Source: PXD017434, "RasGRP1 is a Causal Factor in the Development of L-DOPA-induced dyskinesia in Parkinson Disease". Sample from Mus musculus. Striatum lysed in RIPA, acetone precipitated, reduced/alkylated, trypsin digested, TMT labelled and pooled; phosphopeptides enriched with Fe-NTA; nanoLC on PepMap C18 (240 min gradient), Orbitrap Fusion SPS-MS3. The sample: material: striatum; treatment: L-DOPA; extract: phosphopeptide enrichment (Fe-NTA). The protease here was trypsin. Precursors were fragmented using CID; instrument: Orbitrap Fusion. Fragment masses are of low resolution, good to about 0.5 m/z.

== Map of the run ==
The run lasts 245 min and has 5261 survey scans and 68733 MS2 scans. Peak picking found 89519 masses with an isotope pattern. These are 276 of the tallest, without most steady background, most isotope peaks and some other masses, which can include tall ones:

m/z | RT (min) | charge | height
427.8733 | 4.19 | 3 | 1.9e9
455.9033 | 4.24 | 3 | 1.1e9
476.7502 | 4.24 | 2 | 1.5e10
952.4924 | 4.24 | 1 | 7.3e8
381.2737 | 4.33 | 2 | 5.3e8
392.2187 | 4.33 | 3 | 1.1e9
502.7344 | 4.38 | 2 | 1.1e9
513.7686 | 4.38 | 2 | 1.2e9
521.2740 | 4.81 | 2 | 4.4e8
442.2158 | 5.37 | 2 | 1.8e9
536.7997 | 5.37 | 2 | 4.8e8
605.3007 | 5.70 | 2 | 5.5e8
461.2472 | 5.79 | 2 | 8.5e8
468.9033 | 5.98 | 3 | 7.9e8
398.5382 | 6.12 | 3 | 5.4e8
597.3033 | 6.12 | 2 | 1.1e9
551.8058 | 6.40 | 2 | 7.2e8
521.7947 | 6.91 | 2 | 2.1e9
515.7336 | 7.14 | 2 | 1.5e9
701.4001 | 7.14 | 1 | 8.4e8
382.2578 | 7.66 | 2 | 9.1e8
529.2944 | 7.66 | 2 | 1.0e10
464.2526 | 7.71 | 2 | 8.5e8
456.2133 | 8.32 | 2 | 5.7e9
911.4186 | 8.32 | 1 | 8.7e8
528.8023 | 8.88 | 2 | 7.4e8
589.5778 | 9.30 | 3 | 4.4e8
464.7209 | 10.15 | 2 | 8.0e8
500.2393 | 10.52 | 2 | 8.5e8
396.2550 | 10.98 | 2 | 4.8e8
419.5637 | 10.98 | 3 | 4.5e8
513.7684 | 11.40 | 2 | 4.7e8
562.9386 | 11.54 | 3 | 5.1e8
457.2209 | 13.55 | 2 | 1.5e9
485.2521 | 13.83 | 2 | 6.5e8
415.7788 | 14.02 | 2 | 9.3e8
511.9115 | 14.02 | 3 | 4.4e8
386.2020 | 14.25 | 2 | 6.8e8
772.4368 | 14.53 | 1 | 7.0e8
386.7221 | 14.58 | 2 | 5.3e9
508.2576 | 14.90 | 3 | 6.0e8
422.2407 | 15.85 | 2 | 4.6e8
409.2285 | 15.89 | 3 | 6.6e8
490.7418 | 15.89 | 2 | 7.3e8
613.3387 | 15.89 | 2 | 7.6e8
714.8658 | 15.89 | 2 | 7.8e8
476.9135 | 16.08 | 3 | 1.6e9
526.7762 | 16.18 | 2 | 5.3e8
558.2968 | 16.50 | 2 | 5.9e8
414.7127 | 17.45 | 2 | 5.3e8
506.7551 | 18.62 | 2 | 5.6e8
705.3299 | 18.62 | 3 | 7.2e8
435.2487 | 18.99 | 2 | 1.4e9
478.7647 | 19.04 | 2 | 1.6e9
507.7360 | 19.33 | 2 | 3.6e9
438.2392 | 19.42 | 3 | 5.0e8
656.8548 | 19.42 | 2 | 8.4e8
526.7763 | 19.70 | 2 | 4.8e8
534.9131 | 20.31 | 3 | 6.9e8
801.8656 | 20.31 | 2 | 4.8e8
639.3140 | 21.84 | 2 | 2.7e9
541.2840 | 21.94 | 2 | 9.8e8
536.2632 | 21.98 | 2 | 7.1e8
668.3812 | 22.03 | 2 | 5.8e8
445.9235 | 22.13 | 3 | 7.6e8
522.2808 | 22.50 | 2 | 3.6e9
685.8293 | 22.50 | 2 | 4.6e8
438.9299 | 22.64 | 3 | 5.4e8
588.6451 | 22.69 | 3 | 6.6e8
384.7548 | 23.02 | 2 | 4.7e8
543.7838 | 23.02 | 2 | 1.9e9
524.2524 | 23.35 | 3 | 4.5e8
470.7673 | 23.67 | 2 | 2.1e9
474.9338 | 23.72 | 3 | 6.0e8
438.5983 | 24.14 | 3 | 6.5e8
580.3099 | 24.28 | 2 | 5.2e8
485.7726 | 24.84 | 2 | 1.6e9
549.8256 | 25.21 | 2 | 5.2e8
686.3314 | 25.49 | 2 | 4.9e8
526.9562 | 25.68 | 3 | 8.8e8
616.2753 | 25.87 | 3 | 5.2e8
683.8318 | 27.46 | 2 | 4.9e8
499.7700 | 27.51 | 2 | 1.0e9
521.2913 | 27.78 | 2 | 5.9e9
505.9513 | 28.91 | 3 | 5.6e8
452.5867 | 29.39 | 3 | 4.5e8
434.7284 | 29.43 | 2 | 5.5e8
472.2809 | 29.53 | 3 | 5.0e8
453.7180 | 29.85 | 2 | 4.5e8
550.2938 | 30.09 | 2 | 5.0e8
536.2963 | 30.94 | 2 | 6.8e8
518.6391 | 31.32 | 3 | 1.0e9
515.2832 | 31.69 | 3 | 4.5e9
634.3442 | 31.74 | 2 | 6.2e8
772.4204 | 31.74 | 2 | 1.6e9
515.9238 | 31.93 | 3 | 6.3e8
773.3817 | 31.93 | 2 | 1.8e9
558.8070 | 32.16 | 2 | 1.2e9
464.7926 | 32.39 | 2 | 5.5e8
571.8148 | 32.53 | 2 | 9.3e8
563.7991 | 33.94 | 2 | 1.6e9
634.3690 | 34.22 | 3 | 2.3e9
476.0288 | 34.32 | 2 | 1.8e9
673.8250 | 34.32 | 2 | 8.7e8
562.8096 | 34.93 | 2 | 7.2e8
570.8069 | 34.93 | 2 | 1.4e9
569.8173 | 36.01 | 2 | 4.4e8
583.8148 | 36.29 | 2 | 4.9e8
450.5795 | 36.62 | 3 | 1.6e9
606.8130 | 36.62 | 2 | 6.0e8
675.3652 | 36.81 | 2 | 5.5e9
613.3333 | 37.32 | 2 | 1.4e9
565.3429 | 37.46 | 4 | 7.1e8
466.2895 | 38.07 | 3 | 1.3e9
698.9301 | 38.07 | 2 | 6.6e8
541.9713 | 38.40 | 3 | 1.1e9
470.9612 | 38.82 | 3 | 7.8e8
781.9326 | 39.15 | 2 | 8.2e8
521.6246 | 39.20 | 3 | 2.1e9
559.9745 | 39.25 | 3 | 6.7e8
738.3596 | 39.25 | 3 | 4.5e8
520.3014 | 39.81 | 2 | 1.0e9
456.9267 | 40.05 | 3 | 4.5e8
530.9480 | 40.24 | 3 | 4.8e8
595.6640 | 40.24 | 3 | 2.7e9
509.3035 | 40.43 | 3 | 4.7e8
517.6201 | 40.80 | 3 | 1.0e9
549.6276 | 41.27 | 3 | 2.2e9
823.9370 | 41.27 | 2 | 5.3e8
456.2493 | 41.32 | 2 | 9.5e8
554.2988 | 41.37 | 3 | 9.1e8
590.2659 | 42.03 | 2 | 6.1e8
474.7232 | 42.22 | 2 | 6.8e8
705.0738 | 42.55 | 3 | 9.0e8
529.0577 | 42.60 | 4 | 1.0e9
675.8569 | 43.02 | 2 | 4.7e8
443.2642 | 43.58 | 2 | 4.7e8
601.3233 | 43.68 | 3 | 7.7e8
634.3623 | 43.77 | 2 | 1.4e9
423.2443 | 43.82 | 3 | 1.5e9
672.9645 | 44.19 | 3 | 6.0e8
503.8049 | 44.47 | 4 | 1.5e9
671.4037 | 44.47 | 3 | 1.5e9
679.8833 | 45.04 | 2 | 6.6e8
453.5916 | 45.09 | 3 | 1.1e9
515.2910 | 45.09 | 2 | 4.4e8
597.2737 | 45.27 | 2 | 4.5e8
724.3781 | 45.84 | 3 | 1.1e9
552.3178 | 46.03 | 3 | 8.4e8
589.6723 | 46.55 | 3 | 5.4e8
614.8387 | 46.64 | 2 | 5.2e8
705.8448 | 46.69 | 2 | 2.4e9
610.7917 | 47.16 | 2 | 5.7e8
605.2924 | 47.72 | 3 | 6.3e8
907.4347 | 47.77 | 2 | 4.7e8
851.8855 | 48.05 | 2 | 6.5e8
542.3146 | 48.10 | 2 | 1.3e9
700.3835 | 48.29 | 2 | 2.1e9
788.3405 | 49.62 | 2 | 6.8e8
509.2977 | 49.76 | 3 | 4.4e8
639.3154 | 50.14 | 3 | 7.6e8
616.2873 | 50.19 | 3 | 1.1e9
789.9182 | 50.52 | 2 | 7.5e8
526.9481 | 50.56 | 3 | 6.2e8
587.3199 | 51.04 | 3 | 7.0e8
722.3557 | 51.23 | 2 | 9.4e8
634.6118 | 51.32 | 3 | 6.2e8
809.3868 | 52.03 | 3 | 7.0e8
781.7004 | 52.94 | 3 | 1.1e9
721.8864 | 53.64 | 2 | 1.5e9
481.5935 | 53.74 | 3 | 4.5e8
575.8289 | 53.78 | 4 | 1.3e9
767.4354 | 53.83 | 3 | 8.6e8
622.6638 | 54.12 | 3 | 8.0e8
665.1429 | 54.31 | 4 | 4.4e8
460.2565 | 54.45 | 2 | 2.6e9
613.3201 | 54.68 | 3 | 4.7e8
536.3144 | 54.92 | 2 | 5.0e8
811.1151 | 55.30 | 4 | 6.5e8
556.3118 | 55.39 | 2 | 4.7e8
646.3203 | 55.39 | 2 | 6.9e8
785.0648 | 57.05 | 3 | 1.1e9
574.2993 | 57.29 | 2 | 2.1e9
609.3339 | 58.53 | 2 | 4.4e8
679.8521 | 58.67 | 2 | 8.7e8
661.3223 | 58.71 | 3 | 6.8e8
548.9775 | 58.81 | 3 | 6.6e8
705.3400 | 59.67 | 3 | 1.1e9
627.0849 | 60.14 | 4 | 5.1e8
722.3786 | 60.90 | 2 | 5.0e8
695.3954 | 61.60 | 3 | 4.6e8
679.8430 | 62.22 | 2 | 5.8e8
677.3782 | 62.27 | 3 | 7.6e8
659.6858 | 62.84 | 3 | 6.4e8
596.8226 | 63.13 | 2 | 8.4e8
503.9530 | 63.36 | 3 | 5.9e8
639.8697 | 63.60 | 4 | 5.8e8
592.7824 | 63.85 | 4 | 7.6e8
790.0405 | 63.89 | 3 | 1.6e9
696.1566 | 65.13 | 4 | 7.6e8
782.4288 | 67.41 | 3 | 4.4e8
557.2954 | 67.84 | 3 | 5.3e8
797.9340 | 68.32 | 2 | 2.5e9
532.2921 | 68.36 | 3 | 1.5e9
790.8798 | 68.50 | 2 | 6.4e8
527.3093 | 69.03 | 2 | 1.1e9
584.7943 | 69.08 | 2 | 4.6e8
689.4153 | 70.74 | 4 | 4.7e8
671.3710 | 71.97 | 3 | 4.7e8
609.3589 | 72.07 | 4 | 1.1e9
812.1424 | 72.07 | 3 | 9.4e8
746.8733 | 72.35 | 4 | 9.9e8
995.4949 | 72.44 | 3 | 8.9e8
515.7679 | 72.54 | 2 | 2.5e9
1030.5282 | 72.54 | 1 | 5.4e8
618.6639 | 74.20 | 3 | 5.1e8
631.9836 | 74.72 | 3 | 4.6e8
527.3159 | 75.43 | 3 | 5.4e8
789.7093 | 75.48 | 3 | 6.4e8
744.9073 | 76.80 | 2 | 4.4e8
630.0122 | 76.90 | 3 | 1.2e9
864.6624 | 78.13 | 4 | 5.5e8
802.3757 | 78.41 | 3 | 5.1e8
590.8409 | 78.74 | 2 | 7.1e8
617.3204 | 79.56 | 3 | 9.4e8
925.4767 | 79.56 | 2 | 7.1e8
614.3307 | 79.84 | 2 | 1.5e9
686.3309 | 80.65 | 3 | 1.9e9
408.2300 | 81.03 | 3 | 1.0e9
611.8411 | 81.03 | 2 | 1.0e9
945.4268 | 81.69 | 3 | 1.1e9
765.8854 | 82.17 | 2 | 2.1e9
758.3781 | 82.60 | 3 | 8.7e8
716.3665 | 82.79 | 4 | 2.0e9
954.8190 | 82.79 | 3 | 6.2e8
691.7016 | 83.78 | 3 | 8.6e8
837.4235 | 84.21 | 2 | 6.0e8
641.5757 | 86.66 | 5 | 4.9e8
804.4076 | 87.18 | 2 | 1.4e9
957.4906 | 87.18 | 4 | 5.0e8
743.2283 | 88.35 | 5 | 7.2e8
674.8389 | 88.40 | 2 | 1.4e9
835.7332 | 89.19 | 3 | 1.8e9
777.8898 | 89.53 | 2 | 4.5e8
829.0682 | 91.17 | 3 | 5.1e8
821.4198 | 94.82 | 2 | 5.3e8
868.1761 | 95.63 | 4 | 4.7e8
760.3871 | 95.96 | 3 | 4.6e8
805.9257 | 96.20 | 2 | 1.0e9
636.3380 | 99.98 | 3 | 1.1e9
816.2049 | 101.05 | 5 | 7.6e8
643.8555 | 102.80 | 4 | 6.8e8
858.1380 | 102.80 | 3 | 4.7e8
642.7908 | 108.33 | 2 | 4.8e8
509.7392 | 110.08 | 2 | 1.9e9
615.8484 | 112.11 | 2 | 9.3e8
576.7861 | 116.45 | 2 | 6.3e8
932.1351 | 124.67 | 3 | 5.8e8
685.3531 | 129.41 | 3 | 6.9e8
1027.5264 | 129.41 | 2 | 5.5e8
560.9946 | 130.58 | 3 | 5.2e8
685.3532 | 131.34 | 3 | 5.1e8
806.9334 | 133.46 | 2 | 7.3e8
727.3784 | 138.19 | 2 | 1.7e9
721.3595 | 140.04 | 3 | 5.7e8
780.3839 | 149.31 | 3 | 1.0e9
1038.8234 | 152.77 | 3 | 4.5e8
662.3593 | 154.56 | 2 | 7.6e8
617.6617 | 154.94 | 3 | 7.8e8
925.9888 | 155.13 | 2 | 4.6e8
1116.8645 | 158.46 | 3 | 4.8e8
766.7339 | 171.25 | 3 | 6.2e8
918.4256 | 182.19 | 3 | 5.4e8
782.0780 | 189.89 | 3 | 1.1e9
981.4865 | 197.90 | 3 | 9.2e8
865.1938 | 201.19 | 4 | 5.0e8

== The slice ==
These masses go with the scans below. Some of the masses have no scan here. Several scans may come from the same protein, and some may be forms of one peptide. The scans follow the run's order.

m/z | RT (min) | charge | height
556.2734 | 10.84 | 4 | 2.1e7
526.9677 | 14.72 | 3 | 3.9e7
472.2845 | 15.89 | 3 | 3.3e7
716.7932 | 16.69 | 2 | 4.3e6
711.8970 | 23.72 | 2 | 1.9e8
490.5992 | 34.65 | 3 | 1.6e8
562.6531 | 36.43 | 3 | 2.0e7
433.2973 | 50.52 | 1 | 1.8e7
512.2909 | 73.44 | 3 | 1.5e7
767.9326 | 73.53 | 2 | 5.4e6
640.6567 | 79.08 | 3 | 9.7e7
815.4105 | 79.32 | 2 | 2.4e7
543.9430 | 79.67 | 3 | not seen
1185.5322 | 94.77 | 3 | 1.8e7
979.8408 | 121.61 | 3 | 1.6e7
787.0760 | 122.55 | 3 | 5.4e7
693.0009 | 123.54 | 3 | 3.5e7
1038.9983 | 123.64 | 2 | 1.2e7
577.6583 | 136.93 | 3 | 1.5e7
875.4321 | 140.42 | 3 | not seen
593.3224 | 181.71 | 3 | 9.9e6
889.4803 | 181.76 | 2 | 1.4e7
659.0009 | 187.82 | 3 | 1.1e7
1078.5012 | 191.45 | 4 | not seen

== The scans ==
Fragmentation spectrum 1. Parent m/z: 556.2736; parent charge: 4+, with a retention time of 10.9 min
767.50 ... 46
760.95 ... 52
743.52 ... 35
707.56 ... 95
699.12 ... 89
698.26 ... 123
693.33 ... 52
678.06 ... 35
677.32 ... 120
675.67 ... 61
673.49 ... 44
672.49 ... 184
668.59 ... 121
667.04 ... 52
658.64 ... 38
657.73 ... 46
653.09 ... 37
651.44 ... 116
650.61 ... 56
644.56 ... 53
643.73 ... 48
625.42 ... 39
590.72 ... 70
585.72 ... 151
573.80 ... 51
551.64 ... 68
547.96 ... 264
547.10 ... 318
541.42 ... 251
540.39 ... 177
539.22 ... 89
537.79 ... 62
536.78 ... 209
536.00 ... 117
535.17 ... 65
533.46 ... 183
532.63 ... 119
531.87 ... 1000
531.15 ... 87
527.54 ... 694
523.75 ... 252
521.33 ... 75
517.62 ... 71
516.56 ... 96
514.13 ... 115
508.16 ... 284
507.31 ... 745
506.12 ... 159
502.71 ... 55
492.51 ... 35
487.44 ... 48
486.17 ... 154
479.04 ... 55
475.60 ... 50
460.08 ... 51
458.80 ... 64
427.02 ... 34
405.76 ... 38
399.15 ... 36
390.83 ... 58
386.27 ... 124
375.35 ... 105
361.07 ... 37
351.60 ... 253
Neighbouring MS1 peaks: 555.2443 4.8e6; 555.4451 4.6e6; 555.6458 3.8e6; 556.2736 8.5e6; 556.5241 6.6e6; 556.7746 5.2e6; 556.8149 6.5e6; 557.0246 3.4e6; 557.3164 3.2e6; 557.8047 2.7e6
Assigned peaks:
- 486.17: y4
- 672.49: y6
- 516.56: b5²⁺
- 707.56: b8²⁺
- 668.59: y12-H3PO4²⁺
- 531.87: p-H3PO4⁴⁺
- 673.49: y6+i
Putative peptide: [TMT6plex]-K[TMT6plex]DSQNSS[Phospho]QHSVSSHR
Match probability: 30%
Alternatives: [TMT6plex]-K[TMT6plex]DSQNSSQHS[Phospho]VSSHR - 25%; [TMT6plex]-K[TMT6plex]DS[Phospho]QNSSQHSVSSHR - 20%; [TMT6plex]-K[TMT6plex]DSQNS[Phospho]SQHSVSSHR - 15%
Positional isomers that this scan does not fully resolve.

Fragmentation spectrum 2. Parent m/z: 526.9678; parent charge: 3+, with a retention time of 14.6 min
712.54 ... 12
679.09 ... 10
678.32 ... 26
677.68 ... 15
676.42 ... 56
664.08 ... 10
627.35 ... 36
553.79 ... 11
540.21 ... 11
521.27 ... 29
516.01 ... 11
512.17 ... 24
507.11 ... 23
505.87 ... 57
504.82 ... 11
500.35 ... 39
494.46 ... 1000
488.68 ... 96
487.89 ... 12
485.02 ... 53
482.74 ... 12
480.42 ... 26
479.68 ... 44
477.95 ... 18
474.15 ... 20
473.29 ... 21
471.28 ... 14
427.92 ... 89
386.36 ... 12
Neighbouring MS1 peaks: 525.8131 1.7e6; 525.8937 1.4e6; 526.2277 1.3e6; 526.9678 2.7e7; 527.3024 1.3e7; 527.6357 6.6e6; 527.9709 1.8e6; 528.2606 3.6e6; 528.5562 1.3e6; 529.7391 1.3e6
Assigned peaks:
- 473.29: y2
- 427.92: y5²⁺
- 627.35: b4-H3PO4
- 494.46: p-H3PO4³⁺
Putative peptide: [TMT6plex]-RAT[Phospho]SPQRPK[TMT6plex]
Match probability: 50%
Alternatives: [TMT6plex]-RATS[Phospho]PQRPK[TMT6plex] - 45%
Positional isomers that this scan does not fully resolve.

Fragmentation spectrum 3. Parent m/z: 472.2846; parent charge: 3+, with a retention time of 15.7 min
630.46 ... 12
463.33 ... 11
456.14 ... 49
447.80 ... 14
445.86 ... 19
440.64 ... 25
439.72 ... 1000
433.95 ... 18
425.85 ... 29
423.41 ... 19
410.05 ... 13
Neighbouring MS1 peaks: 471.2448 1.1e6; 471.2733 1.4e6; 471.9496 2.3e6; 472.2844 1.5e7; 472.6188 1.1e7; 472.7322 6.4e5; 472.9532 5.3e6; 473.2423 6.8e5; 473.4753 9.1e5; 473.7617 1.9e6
Assigned peaks: no ion series assigned
Putative peptide: no peptide assigned

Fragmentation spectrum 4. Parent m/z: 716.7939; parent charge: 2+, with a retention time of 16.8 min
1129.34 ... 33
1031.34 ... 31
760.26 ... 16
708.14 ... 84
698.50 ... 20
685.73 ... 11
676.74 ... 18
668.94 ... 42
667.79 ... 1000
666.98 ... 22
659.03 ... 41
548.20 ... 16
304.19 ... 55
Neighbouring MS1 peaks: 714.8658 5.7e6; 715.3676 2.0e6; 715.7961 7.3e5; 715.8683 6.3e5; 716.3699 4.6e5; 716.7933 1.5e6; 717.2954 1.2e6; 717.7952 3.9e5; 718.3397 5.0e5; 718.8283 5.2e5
Assigned peaks:
- 304.19: y2
- 548.20: y4
- 1129.34: b8
- 1031.34: b8-H3PO4
- 667.79: p-H3PO4²⁺
Putative peptide: [TMT6plex]-NTS[Phospho]ASDEDER
Match probability: 25%
Alternatives: [TMT6plex]-NTSAS[Phospho]DEDER - 20%; [TMT6plex]-NT[Phospho]SASDEDER - 15%
Positional isomers that this scan does not fully resolve.

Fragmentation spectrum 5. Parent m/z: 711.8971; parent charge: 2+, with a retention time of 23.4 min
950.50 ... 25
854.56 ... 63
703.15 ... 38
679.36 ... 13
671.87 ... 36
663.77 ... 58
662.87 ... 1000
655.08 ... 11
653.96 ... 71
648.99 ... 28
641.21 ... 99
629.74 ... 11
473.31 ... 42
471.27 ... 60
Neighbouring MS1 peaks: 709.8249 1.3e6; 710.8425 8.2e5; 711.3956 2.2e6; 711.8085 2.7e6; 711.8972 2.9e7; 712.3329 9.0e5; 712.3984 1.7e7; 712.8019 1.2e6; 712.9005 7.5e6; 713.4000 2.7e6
Assigned peaks:
- 473.31: y2
- 854.56: y5
- 950.50: b6
- 471.27: b3-H3PO4
- 662.87: p-H3PO4²⁺
- 703.15: p-H2O²⁺
Putative peptide: [TMT6plex]-ATS[Phospho]PQRPK[TMT6plex]
Match probability: 80%
Alternatives: [TMT6plex]-AT[Phospho]SPQRPK[TMT6plex] - 10%
Positional isomers that this scan does not fully resolve.

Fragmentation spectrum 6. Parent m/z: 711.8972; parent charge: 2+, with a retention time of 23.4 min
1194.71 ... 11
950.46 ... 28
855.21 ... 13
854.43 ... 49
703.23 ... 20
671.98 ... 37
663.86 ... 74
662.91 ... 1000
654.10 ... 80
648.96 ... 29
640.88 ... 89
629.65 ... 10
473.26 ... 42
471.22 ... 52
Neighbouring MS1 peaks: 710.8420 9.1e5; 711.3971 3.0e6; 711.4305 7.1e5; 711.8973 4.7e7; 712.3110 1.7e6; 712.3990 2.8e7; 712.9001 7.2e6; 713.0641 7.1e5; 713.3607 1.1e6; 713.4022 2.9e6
Assigned peaks:
- 473.26: y2
- 854.43: y5
- 950.46: b6
- 471.22: b3-H3PO4
- 662.91: p-H3PO4²⁺
Putative peptide: [TMT6plex]-ATS[Phospho]PQRPK[TMT6plex]
Match probability: 80%
Alternatives: [TMT6plex]-AT[Phospho]SPQRPK[TMT6plex] - 10%
Positional isomers that this scan does not fully resolve.

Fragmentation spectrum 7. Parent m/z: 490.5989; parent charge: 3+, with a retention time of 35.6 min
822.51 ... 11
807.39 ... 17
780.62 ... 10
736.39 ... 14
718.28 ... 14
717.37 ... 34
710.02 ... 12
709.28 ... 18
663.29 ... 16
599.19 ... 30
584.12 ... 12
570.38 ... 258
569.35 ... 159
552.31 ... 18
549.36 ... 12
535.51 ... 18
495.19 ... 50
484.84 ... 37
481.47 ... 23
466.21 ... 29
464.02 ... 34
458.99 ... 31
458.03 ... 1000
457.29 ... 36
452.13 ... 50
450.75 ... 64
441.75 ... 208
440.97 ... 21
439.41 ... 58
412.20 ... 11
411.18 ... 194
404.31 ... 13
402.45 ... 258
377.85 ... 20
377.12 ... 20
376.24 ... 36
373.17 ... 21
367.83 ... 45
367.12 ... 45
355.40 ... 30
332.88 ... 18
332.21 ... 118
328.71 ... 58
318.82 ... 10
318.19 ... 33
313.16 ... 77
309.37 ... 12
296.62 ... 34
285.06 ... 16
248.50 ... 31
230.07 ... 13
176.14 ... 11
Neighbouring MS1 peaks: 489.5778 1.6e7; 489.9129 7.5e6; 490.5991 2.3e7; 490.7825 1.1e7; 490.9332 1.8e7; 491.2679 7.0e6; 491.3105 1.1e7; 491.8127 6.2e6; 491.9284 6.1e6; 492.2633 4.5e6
Assigned peaks:
- 373.17: y3
- 569.35: y5
- 367.12: b1
- 495.19: b2
- 296.62: b3²⁺
- 332.21: b4²⁺
- 367.83: b5²⁺
- 402.45: b6-H3PO4²⁺
- 450.75: b7-H3PO4²⁺
- 458.03: p-H3PO4³⁺
Putative peptide: [TMT6plex]-HQPAAS[Phospho]PVVVR
Match probability: 99%

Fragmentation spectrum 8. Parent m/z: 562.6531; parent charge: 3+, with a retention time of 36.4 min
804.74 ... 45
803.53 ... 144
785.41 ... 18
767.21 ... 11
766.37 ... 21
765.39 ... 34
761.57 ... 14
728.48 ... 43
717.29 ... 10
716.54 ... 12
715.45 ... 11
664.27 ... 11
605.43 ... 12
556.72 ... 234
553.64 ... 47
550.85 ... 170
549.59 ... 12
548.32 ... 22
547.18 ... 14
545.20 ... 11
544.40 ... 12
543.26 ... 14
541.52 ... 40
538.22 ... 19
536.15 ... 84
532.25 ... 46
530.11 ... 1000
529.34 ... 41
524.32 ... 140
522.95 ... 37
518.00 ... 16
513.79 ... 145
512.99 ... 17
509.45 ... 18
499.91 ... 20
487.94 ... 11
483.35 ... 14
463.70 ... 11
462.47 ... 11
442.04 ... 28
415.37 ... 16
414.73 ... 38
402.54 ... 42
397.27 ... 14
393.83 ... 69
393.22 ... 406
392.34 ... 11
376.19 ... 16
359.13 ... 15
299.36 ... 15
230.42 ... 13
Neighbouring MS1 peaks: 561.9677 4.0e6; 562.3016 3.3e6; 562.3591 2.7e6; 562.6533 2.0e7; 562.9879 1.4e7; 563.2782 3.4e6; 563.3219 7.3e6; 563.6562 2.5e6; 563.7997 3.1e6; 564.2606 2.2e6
Assigned peaks:
- 803.53: y5
- 402.54: y5²⁺
- 541.52: b5²⁺
- 532.25: b5-H2O²⁺
- 393.22: b3-H3PO4²⁺ or y5-H2O²⁺
- 530.11: p-H3PO4³⁺
- 556.72: p-H2O³⁺
Putative peptide: [TMT6plex]-EK[TMT6plex]S[Phospho]PTTQK[TMT6plex]
Match probability: 80%
Alternatives: [TMT6plex]-EK[TMT6plex]SPT[Phospho]TQK[TMT6plex] - 15%
Positional isomers that this scan does not fully resolve.

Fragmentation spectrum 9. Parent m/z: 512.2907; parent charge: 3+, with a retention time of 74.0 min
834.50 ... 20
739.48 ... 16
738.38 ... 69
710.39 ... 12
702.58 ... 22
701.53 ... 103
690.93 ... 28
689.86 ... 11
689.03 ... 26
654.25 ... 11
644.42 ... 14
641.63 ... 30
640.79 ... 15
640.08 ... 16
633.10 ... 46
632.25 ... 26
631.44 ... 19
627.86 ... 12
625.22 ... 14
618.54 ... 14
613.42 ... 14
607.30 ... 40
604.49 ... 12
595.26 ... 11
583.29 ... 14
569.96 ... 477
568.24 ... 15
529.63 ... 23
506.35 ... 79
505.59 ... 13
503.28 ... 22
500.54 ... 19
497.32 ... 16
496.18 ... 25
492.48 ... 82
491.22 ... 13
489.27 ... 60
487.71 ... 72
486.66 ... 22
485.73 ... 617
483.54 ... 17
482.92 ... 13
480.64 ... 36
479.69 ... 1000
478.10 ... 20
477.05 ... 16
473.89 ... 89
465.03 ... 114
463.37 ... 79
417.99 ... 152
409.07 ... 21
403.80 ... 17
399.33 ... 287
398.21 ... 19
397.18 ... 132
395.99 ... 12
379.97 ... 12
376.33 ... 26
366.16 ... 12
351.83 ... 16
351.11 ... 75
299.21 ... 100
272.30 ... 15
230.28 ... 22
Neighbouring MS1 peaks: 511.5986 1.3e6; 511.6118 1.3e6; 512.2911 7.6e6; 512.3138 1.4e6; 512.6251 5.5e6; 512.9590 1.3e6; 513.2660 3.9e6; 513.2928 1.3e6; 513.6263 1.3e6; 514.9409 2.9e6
Assigned peaks:
- 399.33: y5²⁺
- 465.03: y6²⁺
- 569.96: y8²⁺
- 397.18: b1
- 607.30: b3
- 738.38: b4
- 417.99: b5²⁺
- 479.69: p-H3PO4³⁺
- 398.21: b1+i
- 739.48: b4+i
Putative peptide: [TMT6plex]-S[Phospho]PLMPAK[TMT6plex]PR
Match probability: 99%

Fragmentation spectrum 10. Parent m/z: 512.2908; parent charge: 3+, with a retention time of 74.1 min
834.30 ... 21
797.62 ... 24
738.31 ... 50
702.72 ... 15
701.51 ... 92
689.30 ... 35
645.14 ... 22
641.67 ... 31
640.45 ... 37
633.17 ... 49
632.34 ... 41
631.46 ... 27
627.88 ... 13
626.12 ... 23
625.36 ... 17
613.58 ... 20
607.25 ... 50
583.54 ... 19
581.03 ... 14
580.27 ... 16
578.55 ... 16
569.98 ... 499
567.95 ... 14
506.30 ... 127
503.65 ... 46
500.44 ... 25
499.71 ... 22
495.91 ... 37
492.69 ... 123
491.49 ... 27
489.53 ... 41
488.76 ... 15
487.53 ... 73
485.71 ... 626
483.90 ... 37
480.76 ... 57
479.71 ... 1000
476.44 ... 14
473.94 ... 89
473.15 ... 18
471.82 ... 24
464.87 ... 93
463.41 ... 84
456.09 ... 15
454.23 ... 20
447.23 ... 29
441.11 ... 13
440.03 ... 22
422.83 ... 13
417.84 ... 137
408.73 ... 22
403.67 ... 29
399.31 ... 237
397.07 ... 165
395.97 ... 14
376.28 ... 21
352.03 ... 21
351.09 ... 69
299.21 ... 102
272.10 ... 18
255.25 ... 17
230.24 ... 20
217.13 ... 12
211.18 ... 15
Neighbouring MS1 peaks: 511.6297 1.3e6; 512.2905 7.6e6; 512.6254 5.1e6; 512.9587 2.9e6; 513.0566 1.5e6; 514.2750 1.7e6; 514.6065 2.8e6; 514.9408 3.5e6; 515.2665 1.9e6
The same precursor as scan 9 and at about the same time. Shared peaks include that scan's b1, b3, b4, y5²⁺, y6²⁺ and y8²⁺.
Assigned peaks:
- 797.62: y5
- 399.31: y5²⁺
- 464.87: y6²⁺
- 569.98: y8²⁺
- 397.07: b1
- 607.25: b3
- 738.31: b4
- 640.45: b4-H3PO4
- 479.71: p-H3PO4³⁺
- 506.30: p-H2O³⁺
Putative peptide: [TMT6plex]-S[Phospho]PLMPAK[TMT6plex]PR
Match probability: 99%

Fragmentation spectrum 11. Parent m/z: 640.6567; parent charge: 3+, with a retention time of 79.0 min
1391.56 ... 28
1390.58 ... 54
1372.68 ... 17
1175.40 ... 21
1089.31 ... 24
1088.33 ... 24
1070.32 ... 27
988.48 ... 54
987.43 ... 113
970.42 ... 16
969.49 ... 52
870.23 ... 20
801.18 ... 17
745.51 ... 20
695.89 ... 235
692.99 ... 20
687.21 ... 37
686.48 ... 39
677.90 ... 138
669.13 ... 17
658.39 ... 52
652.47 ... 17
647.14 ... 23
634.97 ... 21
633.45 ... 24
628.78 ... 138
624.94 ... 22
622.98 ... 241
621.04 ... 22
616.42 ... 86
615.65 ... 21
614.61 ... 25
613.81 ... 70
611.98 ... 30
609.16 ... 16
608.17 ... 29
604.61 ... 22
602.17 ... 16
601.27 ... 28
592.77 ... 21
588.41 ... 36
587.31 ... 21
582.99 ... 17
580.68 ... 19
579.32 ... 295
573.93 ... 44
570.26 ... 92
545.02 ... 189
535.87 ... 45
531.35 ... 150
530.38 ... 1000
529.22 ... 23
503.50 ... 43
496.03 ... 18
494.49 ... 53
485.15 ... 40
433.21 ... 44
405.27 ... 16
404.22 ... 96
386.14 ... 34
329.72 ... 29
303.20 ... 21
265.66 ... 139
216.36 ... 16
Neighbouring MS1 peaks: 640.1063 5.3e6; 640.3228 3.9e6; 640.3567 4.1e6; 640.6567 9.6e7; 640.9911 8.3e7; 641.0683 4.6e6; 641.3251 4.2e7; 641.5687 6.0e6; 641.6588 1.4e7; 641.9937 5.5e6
Assigned peaks:
- 433.21: y2
- 530.38: y3
- 265.66: y3²⁺
- 658.39: y4
- 329.72: y4²⁺
- 745.51: y5
- 987.43: b7
- 1088.33: b8
- 545.02: b8²⁺
- 1175.40: b9
- 588.41: b9²⁺
- 1390.58: b11
- 969.49: b7-H2O
- 535.87: b8-H2O²⁺
- 579.32: b9-H2O²⁺
- 622.98: b10-H2O²⁺
- 404.22: a2
- 695.89: b11²⁺ or y12-H3PO4²⁺
- 531.35: y3+i
- 970.42: b7-H2O+i
- 988.48: b7+i
- 1391.56: b11+i
Putative peptide: [TMT6plex]-AMST[Phospho]TSVTSSQPGK[TMT6plex]
Match probability: 45%
Alternatives: [TMT6plex]-AMS[Phospho]TTSVTSSQPGK[TMT6plex] - 35%; [TMT6plex]-AMSTT[Phospho]SVTSSQPGK[TMT6plex] - 15%
Positional isomers that this scan does not fully resolve.

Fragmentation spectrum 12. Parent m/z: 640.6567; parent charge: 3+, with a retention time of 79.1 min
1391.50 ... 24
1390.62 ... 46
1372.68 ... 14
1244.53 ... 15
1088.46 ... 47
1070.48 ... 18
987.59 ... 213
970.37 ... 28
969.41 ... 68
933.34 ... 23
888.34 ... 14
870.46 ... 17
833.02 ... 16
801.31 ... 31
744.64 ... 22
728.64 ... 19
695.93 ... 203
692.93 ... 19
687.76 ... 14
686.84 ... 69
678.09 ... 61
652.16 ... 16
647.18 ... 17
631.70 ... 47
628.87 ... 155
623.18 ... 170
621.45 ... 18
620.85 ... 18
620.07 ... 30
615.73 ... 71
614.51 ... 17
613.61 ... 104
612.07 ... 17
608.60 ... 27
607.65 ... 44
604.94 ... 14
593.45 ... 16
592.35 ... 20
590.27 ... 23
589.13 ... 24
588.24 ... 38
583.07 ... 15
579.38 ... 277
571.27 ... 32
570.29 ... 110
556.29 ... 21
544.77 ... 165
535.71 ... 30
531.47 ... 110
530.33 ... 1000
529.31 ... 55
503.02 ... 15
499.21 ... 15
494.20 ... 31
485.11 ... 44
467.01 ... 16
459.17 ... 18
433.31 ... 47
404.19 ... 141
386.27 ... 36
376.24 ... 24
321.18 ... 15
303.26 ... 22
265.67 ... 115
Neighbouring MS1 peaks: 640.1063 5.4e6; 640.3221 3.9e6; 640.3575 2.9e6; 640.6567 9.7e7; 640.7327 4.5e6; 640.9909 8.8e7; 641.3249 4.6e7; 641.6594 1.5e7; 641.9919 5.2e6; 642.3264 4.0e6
Assigned peaks:
- 376.24: y1
- 433.31: y2
- 530.33: y3
- 265.67: y3²⁺
- 801.31: b5
- 888.34: b6
- 987.59: b7
- 494.20: b7²⁺
- 1088.46: b8
- 544.77: b8²⁺
- 588.24: b9²⁺
- 631.70: b10²⁺
- 1390.62: b11
- 969.41: b7-H2O
- 535.71: b8-H2O²⁺
- 579.38: b9-H2O²⁺
- 686.84: b11-H2O²⁺
- 404.19: a2
- 623.18: b10-H2O²⁺ or b10-NH3²⁺
- 695.93: b11²⁺ or y12-H3PO4²⁺
- 531.47: y3+i
- 970.37: b7-H2O+i
- 1391.50: b11+i
Putative peptide: [TMT6plex]-AMSTT[Phospho]SVTSSQPGK[TMT6plex]
Match probability: 45%
Alternatives: [TMT6plex]-AMST[Phospho]TSVTSSQPGK[TMT6plex] - 25%; [TMT6plex]-AMS[Phospho]TTSVTSSQPGK[TMT6plex] - 20%
Positional isomers that this scan does not fully resolve.

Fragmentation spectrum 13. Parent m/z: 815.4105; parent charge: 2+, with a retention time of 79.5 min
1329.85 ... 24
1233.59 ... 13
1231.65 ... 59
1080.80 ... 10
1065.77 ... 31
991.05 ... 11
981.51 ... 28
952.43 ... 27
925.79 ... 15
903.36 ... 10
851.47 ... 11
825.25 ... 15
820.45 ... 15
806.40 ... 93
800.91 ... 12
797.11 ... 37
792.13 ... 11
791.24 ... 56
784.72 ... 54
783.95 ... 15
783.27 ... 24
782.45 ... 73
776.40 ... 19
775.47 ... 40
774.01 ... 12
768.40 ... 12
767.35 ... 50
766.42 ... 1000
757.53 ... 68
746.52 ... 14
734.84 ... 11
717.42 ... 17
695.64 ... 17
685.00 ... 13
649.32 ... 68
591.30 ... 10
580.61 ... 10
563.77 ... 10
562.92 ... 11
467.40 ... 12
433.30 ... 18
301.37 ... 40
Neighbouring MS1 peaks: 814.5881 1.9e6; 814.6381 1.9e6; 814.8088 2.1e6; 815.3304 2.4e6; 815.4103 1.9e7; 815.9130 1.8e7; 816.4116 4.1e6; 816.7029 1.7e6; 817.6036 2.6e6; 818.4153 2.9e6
Assigned peaks:
- 649.32: y4
- 952.43: y7
- 1065.77: y8
- 1329.85: y10
- 301.37: b1
- 981.51: b7
- 1231.65: y10-H3PO4
- 467.40: b3-H3PO4
- 766.42: p-H3PO4²⁺
- 806.40: p-H2O²⁺
Putative peptide: [TMT6plex]-APS[Phospho]LTSDSEGK[TMT6plex]
Match probability: 99%

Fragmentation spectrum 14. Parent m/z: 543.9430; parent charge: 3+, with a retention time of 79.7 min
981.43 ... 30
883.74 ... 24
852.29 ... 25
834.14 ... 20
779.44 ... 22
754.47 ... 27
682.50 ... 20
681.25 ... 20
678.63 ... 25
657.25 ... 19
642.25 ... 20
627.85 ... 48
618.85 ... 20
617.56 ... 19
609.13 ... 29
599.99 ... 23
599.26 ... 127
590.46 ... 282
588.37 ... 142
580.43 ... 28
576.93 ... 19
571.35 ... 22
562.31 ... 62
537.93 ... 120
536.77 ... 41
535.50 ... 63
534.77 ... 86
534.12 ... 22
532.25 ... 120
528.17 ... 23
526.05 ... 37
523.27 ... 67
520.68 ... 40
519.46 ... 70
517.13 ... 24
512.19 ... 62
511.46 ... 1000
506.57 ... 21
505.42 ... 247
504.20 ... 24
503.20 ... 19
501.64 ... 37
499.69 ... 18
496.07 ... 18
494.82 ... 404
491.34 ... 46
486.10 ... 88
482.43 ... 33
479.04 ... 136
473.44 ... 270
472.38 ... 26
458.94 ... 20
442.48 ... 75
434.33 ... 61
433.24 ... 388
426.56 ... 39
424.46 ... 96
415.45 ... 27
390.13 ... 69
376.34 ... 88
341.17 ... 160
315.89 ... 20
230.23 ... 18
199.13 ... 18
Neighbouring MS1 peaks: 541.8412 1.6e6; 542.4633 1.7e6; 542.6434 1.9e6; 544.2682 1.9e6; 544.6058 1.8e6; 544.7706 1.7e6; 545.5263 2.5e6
Assigned peaks:
- 376.34: y1
- 433.24: y2
- 562.31: y3
- 779.44: b5
- 981.43: b7
- 491.34: b7²⁺
- 534.77: b8²⁺
- 599.26: b9²⁺
- 627.85: b10²⁺
- 580.43: b4-H3PO4
- 341.17: b5-H3PO4²⁺
- 486.10: b8-H3PO4²⁺
- 590.46: b9-H2O²⁺
- 511.46: p-H3PO4³⁺
- 537.93: p-H2O³⁺
- 434.33: y2+i
Putative peptide: [TMT6plex]-APS[Phospho]LTSDSEGK[TMT6plex]
Match probability: 90%
Alternatives: [TMT6plex]-APSLT[Phospho]SDSEGK[TMT6plex] - 10%
Positional isomers that this scan does not fully resolve.

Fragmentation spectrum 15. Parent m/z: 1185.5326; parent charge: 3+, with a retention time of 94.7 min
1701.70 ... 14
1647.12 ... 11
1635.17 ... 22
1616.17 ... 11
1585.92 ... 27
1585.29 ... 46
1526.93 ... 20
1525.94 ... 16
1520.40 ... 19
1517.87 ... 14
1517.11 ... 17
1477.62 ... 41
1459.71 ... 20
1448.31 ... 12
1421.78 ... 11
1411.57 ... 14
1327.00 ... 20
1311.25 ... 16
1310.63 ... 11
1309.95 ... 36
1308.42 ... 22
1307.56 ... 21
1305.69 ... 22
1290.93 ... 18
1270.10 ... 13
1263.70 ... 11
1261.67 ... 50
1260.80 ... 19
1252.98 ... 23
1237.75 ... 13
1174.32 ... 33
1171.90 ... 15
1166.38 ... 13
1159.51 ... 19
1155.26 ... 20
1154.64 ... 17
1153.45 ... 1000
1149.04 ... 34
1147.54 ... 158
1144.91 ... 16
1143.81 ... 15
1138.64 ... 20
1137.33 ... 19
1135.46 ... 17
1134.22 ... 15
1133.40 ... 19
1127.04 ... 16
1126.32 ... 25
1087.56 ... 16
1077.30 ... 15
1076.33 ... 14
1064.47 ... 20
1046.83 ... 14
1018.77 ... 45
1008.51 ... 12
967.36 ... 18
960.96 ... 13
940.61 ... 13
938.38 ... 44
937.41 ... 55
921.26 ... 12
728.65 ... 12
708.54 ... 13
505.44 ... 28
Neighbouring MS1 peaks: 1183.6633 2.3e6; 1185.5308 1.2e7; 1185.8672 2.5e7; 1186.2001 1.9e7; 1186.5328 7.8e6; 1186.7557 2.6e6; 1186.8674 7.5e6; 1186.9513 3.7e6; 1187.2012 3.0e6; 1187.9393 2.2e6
Assigned peaks:
- 505.44: y5
- 1305.69: y12
- 1018.77: y16²⁺
- 1309.95: y21²⁺
- 937.41: b6
Putative peptide: [TMT6plex]-EYVSNDATQS[Phospho]DDEEK[TMT6plex]LQSQQTDTDGGR
Match probability: 80%
Alternatives: [TMT6plex]-EYVSNDAT[Phospho]QSDDEEK[TMT6plex]LQSQQTDTDGGR - 10%
Positional isomers that this scan does not fully resolve.

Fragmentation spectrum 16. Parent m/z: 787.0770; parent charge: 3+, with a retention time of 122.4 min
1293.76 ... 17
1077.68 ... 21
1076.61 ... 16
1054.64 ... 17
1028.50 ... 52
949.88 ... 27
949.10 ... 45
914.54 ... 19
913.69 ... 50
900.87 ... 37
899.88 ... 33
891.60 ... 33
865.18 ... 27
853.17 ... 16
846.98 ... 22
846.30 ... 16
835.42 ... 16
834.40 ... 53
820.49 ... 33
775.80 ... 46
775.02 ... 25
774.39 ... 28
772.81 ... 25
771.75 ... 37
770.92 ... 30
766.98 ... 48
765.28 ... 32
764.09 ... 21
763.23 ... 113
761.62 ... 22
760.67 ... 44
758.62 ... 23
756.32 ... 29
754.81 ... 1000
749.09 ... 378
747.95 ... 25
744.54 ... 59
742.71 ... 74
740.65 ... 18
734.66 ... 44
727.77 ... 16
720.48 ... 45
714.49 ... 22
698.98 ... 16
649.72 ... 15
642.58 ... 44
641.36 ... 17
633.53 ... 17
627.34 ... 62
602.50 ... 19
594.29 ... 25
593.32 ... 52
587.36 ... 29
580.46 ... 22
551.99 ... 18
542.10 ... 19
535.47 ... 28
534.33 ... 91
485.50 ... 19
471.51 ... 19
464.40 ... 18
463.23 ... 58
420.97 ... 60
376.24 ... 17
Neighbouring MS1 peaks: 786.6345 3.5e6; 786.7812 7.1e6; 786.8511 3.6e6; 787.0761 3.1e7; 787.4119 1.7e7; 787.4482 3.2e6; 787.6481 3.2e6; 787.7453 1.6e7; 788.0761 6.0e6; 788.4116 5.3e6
Assigned peaks:
- 463.23: y2
- 534.33: y3
- 720.48: y4
- 1076.61: y7
- 587.36: b1
- 642.58: b7²⁺
- 763.23: b9²⁺
- 820.49: b10²⁺
- 913.69: b11²⁺
- 949.10: b12²⁺
- 420.97: b4-H3PO4²⁺
- 593.32: b7-H3PO4²⁺
- 714.49: b9-H3PO4²⁺
- 899.88: b12-H3PO4²⁺
- 464.40: y2+i
- 535.47: y3+i
Putative peptide: [TMT6plex]-K[TMT6plex]PS[Phospho]SETDIENWASK[TMT6plex]
Match probability: 50%
Alternatives: [TMT6plex]-K[TMT6plex]PSS[Phospho]ETDIENWASK[TMT6plex] - 45%
Positional isomers that this scan does not fully resolve.

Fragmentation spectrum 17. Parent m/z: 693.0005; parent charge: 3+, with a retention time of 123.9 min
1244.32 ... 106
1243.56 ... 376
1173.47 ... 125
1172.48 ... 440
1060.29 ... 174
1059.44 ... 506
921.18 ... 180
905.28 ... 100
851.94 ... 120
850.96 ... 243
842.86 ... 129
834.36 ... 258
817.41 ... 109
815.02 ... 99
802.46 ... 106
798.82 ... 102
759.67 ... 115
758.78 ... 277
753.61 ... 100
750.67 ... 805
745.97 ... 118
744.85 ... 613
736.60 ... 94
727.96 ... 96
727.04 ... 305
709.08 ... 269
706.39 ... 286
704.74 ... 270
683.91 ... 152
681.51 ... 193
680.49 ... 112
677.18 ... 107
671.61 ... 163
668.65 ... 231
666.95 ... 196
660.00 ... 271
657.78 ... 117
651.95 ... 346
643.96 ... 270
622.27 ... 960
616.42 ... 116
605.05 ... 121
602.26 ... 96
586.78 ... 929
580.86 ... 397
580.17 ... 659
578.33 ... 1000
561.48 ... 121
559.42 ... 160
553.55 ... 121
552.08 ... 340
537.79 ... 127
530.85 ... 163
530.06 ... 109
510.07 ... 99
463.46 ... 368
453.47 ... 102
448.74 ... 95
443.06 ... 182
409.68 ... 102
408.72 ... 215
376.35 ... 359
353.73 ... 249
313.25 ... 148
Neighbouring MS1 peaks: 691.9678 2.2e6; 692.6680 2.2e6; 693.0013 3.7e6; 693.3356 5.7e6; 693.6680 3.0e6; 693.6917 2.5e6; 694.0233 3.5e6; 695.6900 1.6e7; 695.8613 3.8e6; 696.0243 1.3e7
Assigned peaks:
- 376.35: y1
- 463.46: y2
- 578.33: y3
- 706.39: y4
- 353.73: y4²⁺
- 834.36: y5
- 453.47: y6²⁺
- 510.07: y7²⁺
- 1059.44: b7
- 1172.48: b8
- 586.78: b8²⁺
- 1243.56: b9
- 622.27: b9²⁺
- 750.67: b11²⁺
- 817.41: y5-NH3
- 537.79: b8-H3PO4²⁺
- 758.78: b12-H3PO4²⁺
- 798.82: b12-H2O²⁺
- 802.46: b13-H3PO4²⁺
- 1060.29: b7+i
- 1173.47: b8+i
Putative peptide: [TMT6plex]-AFS[Phospho]EDEALAQQDSK[TMT6plex]
Match probability: 99%

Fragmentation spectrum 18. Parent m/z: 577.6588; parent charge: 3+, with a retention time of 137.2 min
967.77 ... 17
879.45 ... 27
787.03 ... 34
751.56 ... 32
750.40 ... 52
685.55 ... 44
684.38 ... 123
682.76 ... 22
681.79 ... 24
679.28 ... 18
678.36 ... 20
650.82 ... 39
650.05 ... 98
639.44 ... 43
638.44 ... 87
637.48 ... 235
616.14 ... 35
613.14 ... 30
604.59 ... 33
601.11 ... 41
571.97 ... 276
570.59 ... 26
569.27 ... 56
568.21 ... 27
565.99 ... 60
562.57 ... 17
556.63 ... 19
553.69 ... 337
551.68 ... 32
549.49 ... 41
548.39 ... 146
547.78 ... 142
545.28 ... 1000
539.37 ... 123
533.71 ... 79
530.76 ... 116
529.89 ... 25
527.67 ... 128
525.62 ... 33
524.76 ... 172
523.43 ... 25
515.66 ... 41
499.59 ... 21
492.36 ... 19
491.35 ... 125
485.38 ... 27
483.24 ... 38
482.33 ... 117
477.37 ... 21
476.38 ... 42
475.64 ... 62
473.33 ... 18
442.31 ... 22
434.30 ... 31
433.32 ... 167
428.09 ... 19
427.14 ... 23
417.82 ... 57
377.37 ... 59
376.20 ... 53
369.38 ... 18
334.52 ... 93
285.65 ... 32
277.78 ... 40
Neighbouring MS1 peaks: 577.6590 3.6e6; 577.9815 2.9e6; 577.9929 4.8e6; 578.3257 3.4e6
Assigned peaks:
- 433.32: y2
- 637.48: y4
- 750.40: y5
- 879.45: y6
- 485.38: b2
- 491.35: b6²⁺
- 547.78: b7²⁺
- 650.05: b9²⁺
- 678.36: b10²⁺
- 277.78: b3-H3PO4²⁺
- 334.52: b4-H3PO4²⁺
- 442.31: b6-H3PO4²⁺
- 482.33: b6-H2O²⁺
- 527.67: b8-H3PO4²⁺
- 601.11: b9-H3PO4²⁺
- 545.28: p-H3PO4³⁺
- 571.97: p-H2O³⁺
- 434.30: y2+i
- 638.44: y4+i
- 751.56: y5+i
Putative peptide: [TMT6plex]-RVS[Phospho]LSEIGFGK[TMT6plex]
Match probability: 60%
Alternatives: [TMT6plex]-RVSLS[Phospho]EIGFGK[TMT6plex] - 40%
Positional isomers that this scan does not fully resolve.

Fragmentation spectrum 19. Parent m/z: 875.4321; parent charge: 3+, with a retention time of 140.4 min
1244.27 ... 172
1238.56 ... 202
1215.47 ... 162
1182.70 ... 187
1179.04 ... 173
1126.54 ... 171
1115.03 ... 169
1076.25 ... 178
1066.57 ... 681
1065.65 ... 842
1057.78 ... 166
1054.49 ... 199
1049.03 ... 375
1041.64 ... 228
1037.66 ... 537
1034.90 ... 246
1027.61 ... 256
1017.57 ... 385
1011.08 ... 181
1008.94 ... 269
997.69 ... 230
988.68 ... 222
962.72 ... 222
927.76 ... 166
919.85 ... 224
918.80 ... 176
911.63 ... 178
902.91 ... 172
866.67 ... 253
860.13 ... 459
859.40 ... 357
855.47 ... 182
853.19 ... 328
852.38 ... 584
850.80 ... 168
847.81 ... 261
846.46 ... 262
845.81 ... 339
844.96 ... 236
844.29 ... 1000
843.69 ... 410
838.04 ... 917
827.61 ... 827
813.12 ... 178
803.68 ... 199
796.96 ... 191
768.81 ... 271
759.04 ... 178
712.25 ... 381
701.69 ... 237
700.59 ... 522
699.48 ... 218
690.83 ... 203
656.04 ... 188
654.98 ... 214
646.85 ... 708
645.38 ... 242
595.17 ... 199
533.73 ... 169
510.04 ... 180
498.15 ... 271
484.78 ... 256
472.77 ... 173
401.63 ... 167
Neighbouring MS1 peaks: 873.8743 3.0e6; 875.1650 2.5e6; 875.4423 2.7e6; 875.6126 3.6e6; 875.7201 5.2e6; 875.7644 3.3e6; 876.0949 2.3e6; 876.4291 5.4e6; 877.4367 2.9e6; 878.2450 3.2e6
Assigned peaks: no ion series assigned
Putative peptide: unassigned

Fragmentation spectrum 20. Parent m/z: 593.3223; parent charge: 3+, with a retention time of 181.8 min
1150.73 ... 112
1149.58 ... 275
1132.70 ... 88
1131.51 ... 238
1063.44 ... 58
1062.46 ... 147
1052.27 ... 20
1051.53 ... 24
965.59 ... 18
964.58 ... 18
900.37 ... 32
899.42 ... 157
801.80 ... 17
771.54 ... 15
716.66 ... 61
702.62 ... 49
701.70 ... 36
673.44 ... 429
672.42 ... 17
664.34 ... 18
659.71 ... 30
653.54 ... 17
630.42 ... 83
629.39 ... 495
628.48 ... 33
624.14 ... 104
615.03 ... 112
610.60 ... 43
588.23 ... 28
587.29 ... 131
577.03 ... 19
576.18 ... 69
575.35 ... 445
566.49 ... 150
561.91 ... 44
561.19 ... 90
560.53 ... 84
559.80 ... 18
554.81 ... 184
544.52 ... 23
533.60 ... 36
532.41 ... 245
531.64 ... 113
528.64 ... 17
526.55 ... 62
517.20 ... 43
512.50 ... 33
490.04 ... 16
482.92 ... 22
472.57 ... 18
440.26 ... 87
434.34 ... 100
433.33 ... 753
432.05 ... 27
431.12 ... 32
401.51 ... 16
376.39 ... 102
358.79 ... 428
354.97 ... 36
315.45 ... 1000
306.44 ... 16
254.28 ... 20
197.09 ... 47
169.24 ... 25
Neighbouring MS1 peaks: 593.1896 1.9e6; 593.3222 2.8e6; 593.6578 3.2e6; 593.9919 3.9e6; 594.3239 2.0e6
Assigned peaks:
- 376.39: y1
- 433.33: y2
- 532.41: y3
- 315.45: y4²⁺
- 716.66: y5
- 358.79: y5²⁺
- 440.26: y6²⁺
- 899.42: b5
- 1062.46: b6
- 531.64: b6²⁺
- 1149.58: b7
- 575.35: b7²⁺
- 624.14: b8²⁺
- 673.44: b9²⁺
- 672.42: b4-H3PO4
- 964.58: b6-H3PO4
- 482.92: b6-H3PO4²⁺
- 1051.53: b7-H3PO4
- 1131.51: b7-H2O
- 526.55: b7-H3PO4²⁺
- 566.49: b7-H2O²⁺
- 615.03: b8-H2O²⁺
- 629.39: y4 or a3
- 434.34: y2+i
- 533.60: y3+i
- 900.37: b5+i
- 1063.44: b6+i
- 1132.70: b7-H2O+i
- 1150.73: b7+i
Putative peptide: [TMT6plex]-FLS[Phospho]LEYSPVGK[TMT6plex]
Match probability: 99%

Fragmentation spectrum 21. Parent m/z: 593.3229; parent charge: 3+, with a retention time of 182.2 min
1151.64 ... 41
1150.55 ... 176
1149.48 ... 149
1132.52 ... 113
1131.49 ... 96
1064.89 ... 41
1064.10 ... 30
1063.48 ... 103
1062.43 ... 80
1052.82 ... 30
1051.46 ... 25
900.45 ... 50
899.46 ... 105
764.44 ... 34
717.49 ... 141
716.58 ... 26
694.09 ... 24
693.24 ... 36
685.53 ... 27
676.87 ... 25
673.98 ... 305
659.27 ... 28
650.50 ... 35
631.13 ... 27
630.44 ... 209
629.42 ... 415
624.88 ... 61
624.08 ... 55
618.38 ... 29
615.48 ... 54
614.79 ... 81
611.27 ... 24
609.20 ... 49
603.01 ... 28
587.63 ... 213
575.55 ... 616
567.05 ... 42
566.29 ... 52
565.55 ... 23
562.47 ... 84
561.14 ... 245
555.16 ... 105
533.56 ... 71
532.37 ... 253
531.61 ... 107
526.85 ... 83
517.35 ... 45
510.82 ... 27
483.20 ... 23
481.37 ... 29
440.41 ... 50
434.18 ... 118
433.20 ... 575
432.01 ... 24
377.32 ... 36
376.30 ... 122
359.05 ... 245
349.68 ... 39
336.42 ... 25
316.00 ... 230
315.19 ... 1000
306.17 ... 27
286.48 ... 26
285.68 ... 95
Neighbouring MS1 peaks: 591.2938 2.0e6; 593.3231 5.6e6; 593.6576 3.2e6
The same precursor as scan 20 and at about the same time. Shared peaks include scan 20's b7²⁺, y1, y2, y3, y4²⁺, y5, y5²⁺ and y6²⁺.
Assigned peaks:
- 376.30: y1
- 433.20: y2
- 532.37: y3
- 629.42: y4
- 315.19: y4²⁺
- 716.58: y5
- 359.05: y5²⁺
- 440.41: y6²⁺
- 899.46: b5
- 1062.43: b6
- 531.61: b6²⁺
- 1149.48: b7
- 575.55: b7²⁺
- 1131.49: b7-H2O
- 566.29: b7-H2O²⁺
- 614.79: b8-H2O²⁺
- 587.63: p-H2O³⁺
- 434.18: y2+i
- 533.56: y3+i
- 630.44: y4+i
- 900.45: b5+i
Putative peptide: [TMT6plex]-FLS[Phospho]LEYSPVGK[TMT6plex]
Match probability: 98%

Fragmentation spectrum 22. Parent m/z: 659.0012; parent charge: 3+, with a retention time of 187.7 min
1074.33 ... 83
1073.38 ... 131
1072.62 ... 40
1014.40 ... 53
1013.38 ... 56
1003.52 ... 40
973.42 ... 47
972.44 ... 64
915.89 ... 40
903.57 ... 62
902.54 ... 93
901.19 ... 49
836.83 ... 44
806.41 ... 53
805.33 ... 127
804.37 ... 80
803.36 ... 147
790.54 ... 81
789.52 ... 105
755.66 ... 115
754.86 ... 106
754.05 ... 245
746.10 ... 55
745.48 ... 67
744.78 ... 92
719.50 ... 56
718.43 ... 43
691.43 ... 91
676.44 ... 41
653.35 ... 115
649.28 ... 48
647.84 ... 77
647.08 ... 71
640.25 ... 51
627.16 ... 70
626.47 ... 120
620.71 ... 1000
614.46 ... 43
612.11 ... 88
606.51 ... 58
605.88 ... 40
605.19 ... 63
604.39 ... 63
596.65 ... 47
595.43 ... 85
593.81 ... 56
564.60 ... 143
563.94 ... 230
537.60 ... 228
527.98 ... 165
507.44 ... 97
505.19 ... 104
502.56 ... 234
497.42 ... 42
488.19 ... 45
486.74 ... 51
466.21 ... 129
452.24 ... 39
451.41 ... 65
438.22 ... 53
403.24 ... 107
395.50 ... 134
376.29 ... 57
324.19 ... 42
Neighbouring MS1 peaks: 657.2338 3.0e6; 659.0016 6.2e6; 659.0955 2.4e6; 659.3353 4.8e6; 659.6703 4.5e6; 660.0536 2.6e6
Assigned peaks:
- 466.21: y3
- 595.43: y4
- 805.33: y6
- 403.24: y6²⁺
- 972.44: y7
- 486.74: y7²⁺
- 1073.38: y8
- 537.60: y8²⁺
- 593.81: y9²⁺
- 604.39: b3
- 718.43: b4
- 789.52: b5
- 902.54: b6
- 1003.52: b7
- 502.56: b7²⁺
- 755.66: b11²⁺
- 1072.62: b8-H3PO4
- 620.71: y10-H2O²⁺ or y10-NH3²⁺
- 626.47: p-H3PO4³⁺
- 653.35: p-H2O³⁺
- 806.41: y6+i
- 903.57: b6+i
- 973.42: y7+i
- 1074.33: y8+i
Putative peptide: [TMT6plex]-NFLNALTS[Phospho]PIEYQR
Match probability: 98%

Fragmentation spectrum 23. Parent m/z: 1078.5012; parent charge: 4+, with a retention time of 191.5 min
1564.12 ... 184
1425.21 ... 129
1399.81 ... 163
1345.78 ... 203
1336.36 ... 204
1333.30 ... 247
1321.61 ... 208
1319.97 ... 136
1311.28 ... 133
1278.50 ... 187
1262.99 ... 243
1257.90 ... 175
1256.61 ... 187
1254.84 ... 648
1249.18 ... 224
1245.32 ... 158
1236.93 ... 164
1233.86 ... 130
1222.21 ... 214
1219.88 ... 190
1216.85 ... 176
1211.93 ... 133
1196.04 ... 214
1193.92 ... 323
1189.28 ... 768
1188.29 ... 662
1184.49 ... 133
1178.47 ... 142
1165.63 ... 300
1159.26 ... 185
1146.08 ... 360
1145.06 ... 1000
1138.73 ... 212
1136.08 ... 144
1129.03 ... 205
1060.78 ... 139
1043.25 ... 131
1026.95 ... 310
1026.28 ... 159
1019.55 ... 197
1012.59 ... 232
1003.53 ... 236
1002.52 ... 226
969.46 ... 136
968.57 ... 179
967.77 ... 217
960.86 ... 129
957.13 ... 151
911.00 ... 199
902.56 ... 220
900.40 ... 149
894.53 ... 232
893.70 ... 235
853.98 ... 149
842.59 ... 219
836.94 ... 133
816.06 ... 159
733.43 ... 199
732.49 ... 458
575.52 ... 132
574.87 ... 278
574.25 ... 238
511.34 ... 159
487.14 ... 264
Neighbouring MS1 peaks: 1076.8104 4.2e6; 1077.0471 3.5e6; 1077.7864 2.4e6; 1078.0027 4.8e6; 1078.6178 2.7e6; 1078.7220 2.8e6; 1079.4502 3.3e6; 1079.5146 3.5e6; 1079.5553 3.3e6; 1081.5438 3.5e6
Assigned peaks: no ion series assigned
Putative peptide: unidentified

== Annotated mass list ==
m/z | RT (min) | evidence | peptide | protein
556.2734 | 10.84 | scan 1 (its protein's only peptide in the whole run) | [TMT6plex]-K[TMT6plex]DSQNSS[Phospho]QHSVSSHR (site uncertain) | Magi1 (rests on one peptide)
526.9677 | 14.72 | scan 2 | [TMT6plex]-RAT[Phospho]SPQRPK[TMT6plex] (site uncertain) | Mobp
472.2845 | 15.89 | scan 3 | unknown | -
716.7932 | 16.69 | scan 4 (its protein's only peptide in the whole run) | [TMT6plex]-NTS[Phospho]ASDEDER (only a guess) | Lrrfip1 (or a close relative), if the peptide is right (rests on one peptide)
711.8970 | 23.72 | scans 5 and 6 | [TMT6plex]-ATS[Phospho]PQRPK[TMT6plex] (site uncertain) | Mobp
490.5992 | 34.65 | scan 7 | [TMT6plex]-HQPAAS[Phospho]PVVVR | Mobp
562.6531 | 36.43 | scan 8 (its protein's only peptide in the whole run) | [TMT6plex]-EK[TMT6plex]S[Phospho]PTTQK[TMT6plex] (site uncertain) | Cwc22 (rests on one peptide)
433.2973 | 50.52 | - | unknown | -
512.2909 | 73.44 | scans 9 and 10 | [TMT6plex]-S[Phospho]PLMPAK[TMT6plex]PR | Mobp
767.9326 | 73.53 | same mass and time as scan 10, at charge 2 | [TMT6plex]-S[Phospho]PLMPAK[TMT6plex]PR | Mobp
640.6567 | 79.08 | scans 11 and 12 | [TMT6plex]-AMSTT[Phospho]SVTSSQPGK[TMT6plex] (site uncertain) | Dbnl
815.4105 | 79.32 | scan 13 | [TMT6plex]-APS[Phospho]LTSDSEGK[TMT6plex] | Sec16a
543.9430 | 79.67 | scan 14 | [TMT6plex]-APS[Phospho]LTSDSEGK[TMT6plex] (site uncertain) | Sec16a
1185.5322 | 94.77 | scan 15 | [TMT6plex]-EYVSNDATQS[Phospho]DDEEK[TMT6plex]LQSQQTDTDGGR (site uncertain) | Wdr44
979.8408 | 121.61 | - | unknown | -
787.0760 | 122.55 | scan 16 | [TMT6plex]-K[TMT6plex]PS[Phospho]SETDIENWASK[TMT6plex] (site uncertain) | Arhgap39
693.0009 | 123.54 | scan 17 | [TMT6plex]-AFS[Phospho]EDEALAQQDSK[TMT6plex] | Arhgap39
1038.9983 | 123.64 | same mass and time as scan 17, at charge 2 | [TMT6plex]-AFS[Phospho]EDEALAQQDSK[TMT6plex] | Arhgap39
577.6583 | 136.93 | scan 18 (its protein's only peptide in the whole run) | [TMT6plex]-RVS[Phospho]LSEIGFGK[TMT6plex] (site uncertain) | Cdk16 (rests on one peptide)
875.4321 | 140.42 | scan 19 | unknown | -
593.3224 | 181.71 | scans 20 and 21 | [TMT6plex]-FLS[Phospho]LEYSPVGK[TMT6plex] | Arhgap39
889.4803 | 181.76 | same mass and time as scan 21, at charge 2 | [TMT6plex]-FLS[Phospho]LEYSPVGK[TMT6plex] | Arhgap39
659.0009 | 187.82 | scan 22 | [TMT6plex]-NFLNALTS[Phospho]PIEYQR | Trio
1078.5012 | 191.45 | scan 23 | unknown | -

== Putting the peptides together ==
- Scans 2, 5, 6, 7, 9 and 10: 4 peptides of Myelin-associated oligodendrocyte basic protein (Mobp, Q9D2P8). These scans cover residues 71-90 and 98-106 of its 170 residues.
- Scans 16, 17, 20 and 21: 3 peptides of Rho GTPase-activating protein 39 (Arhgap39, P59281). These scans cover residues 378-388, 595-608 and 680-693 of its 1107 residues.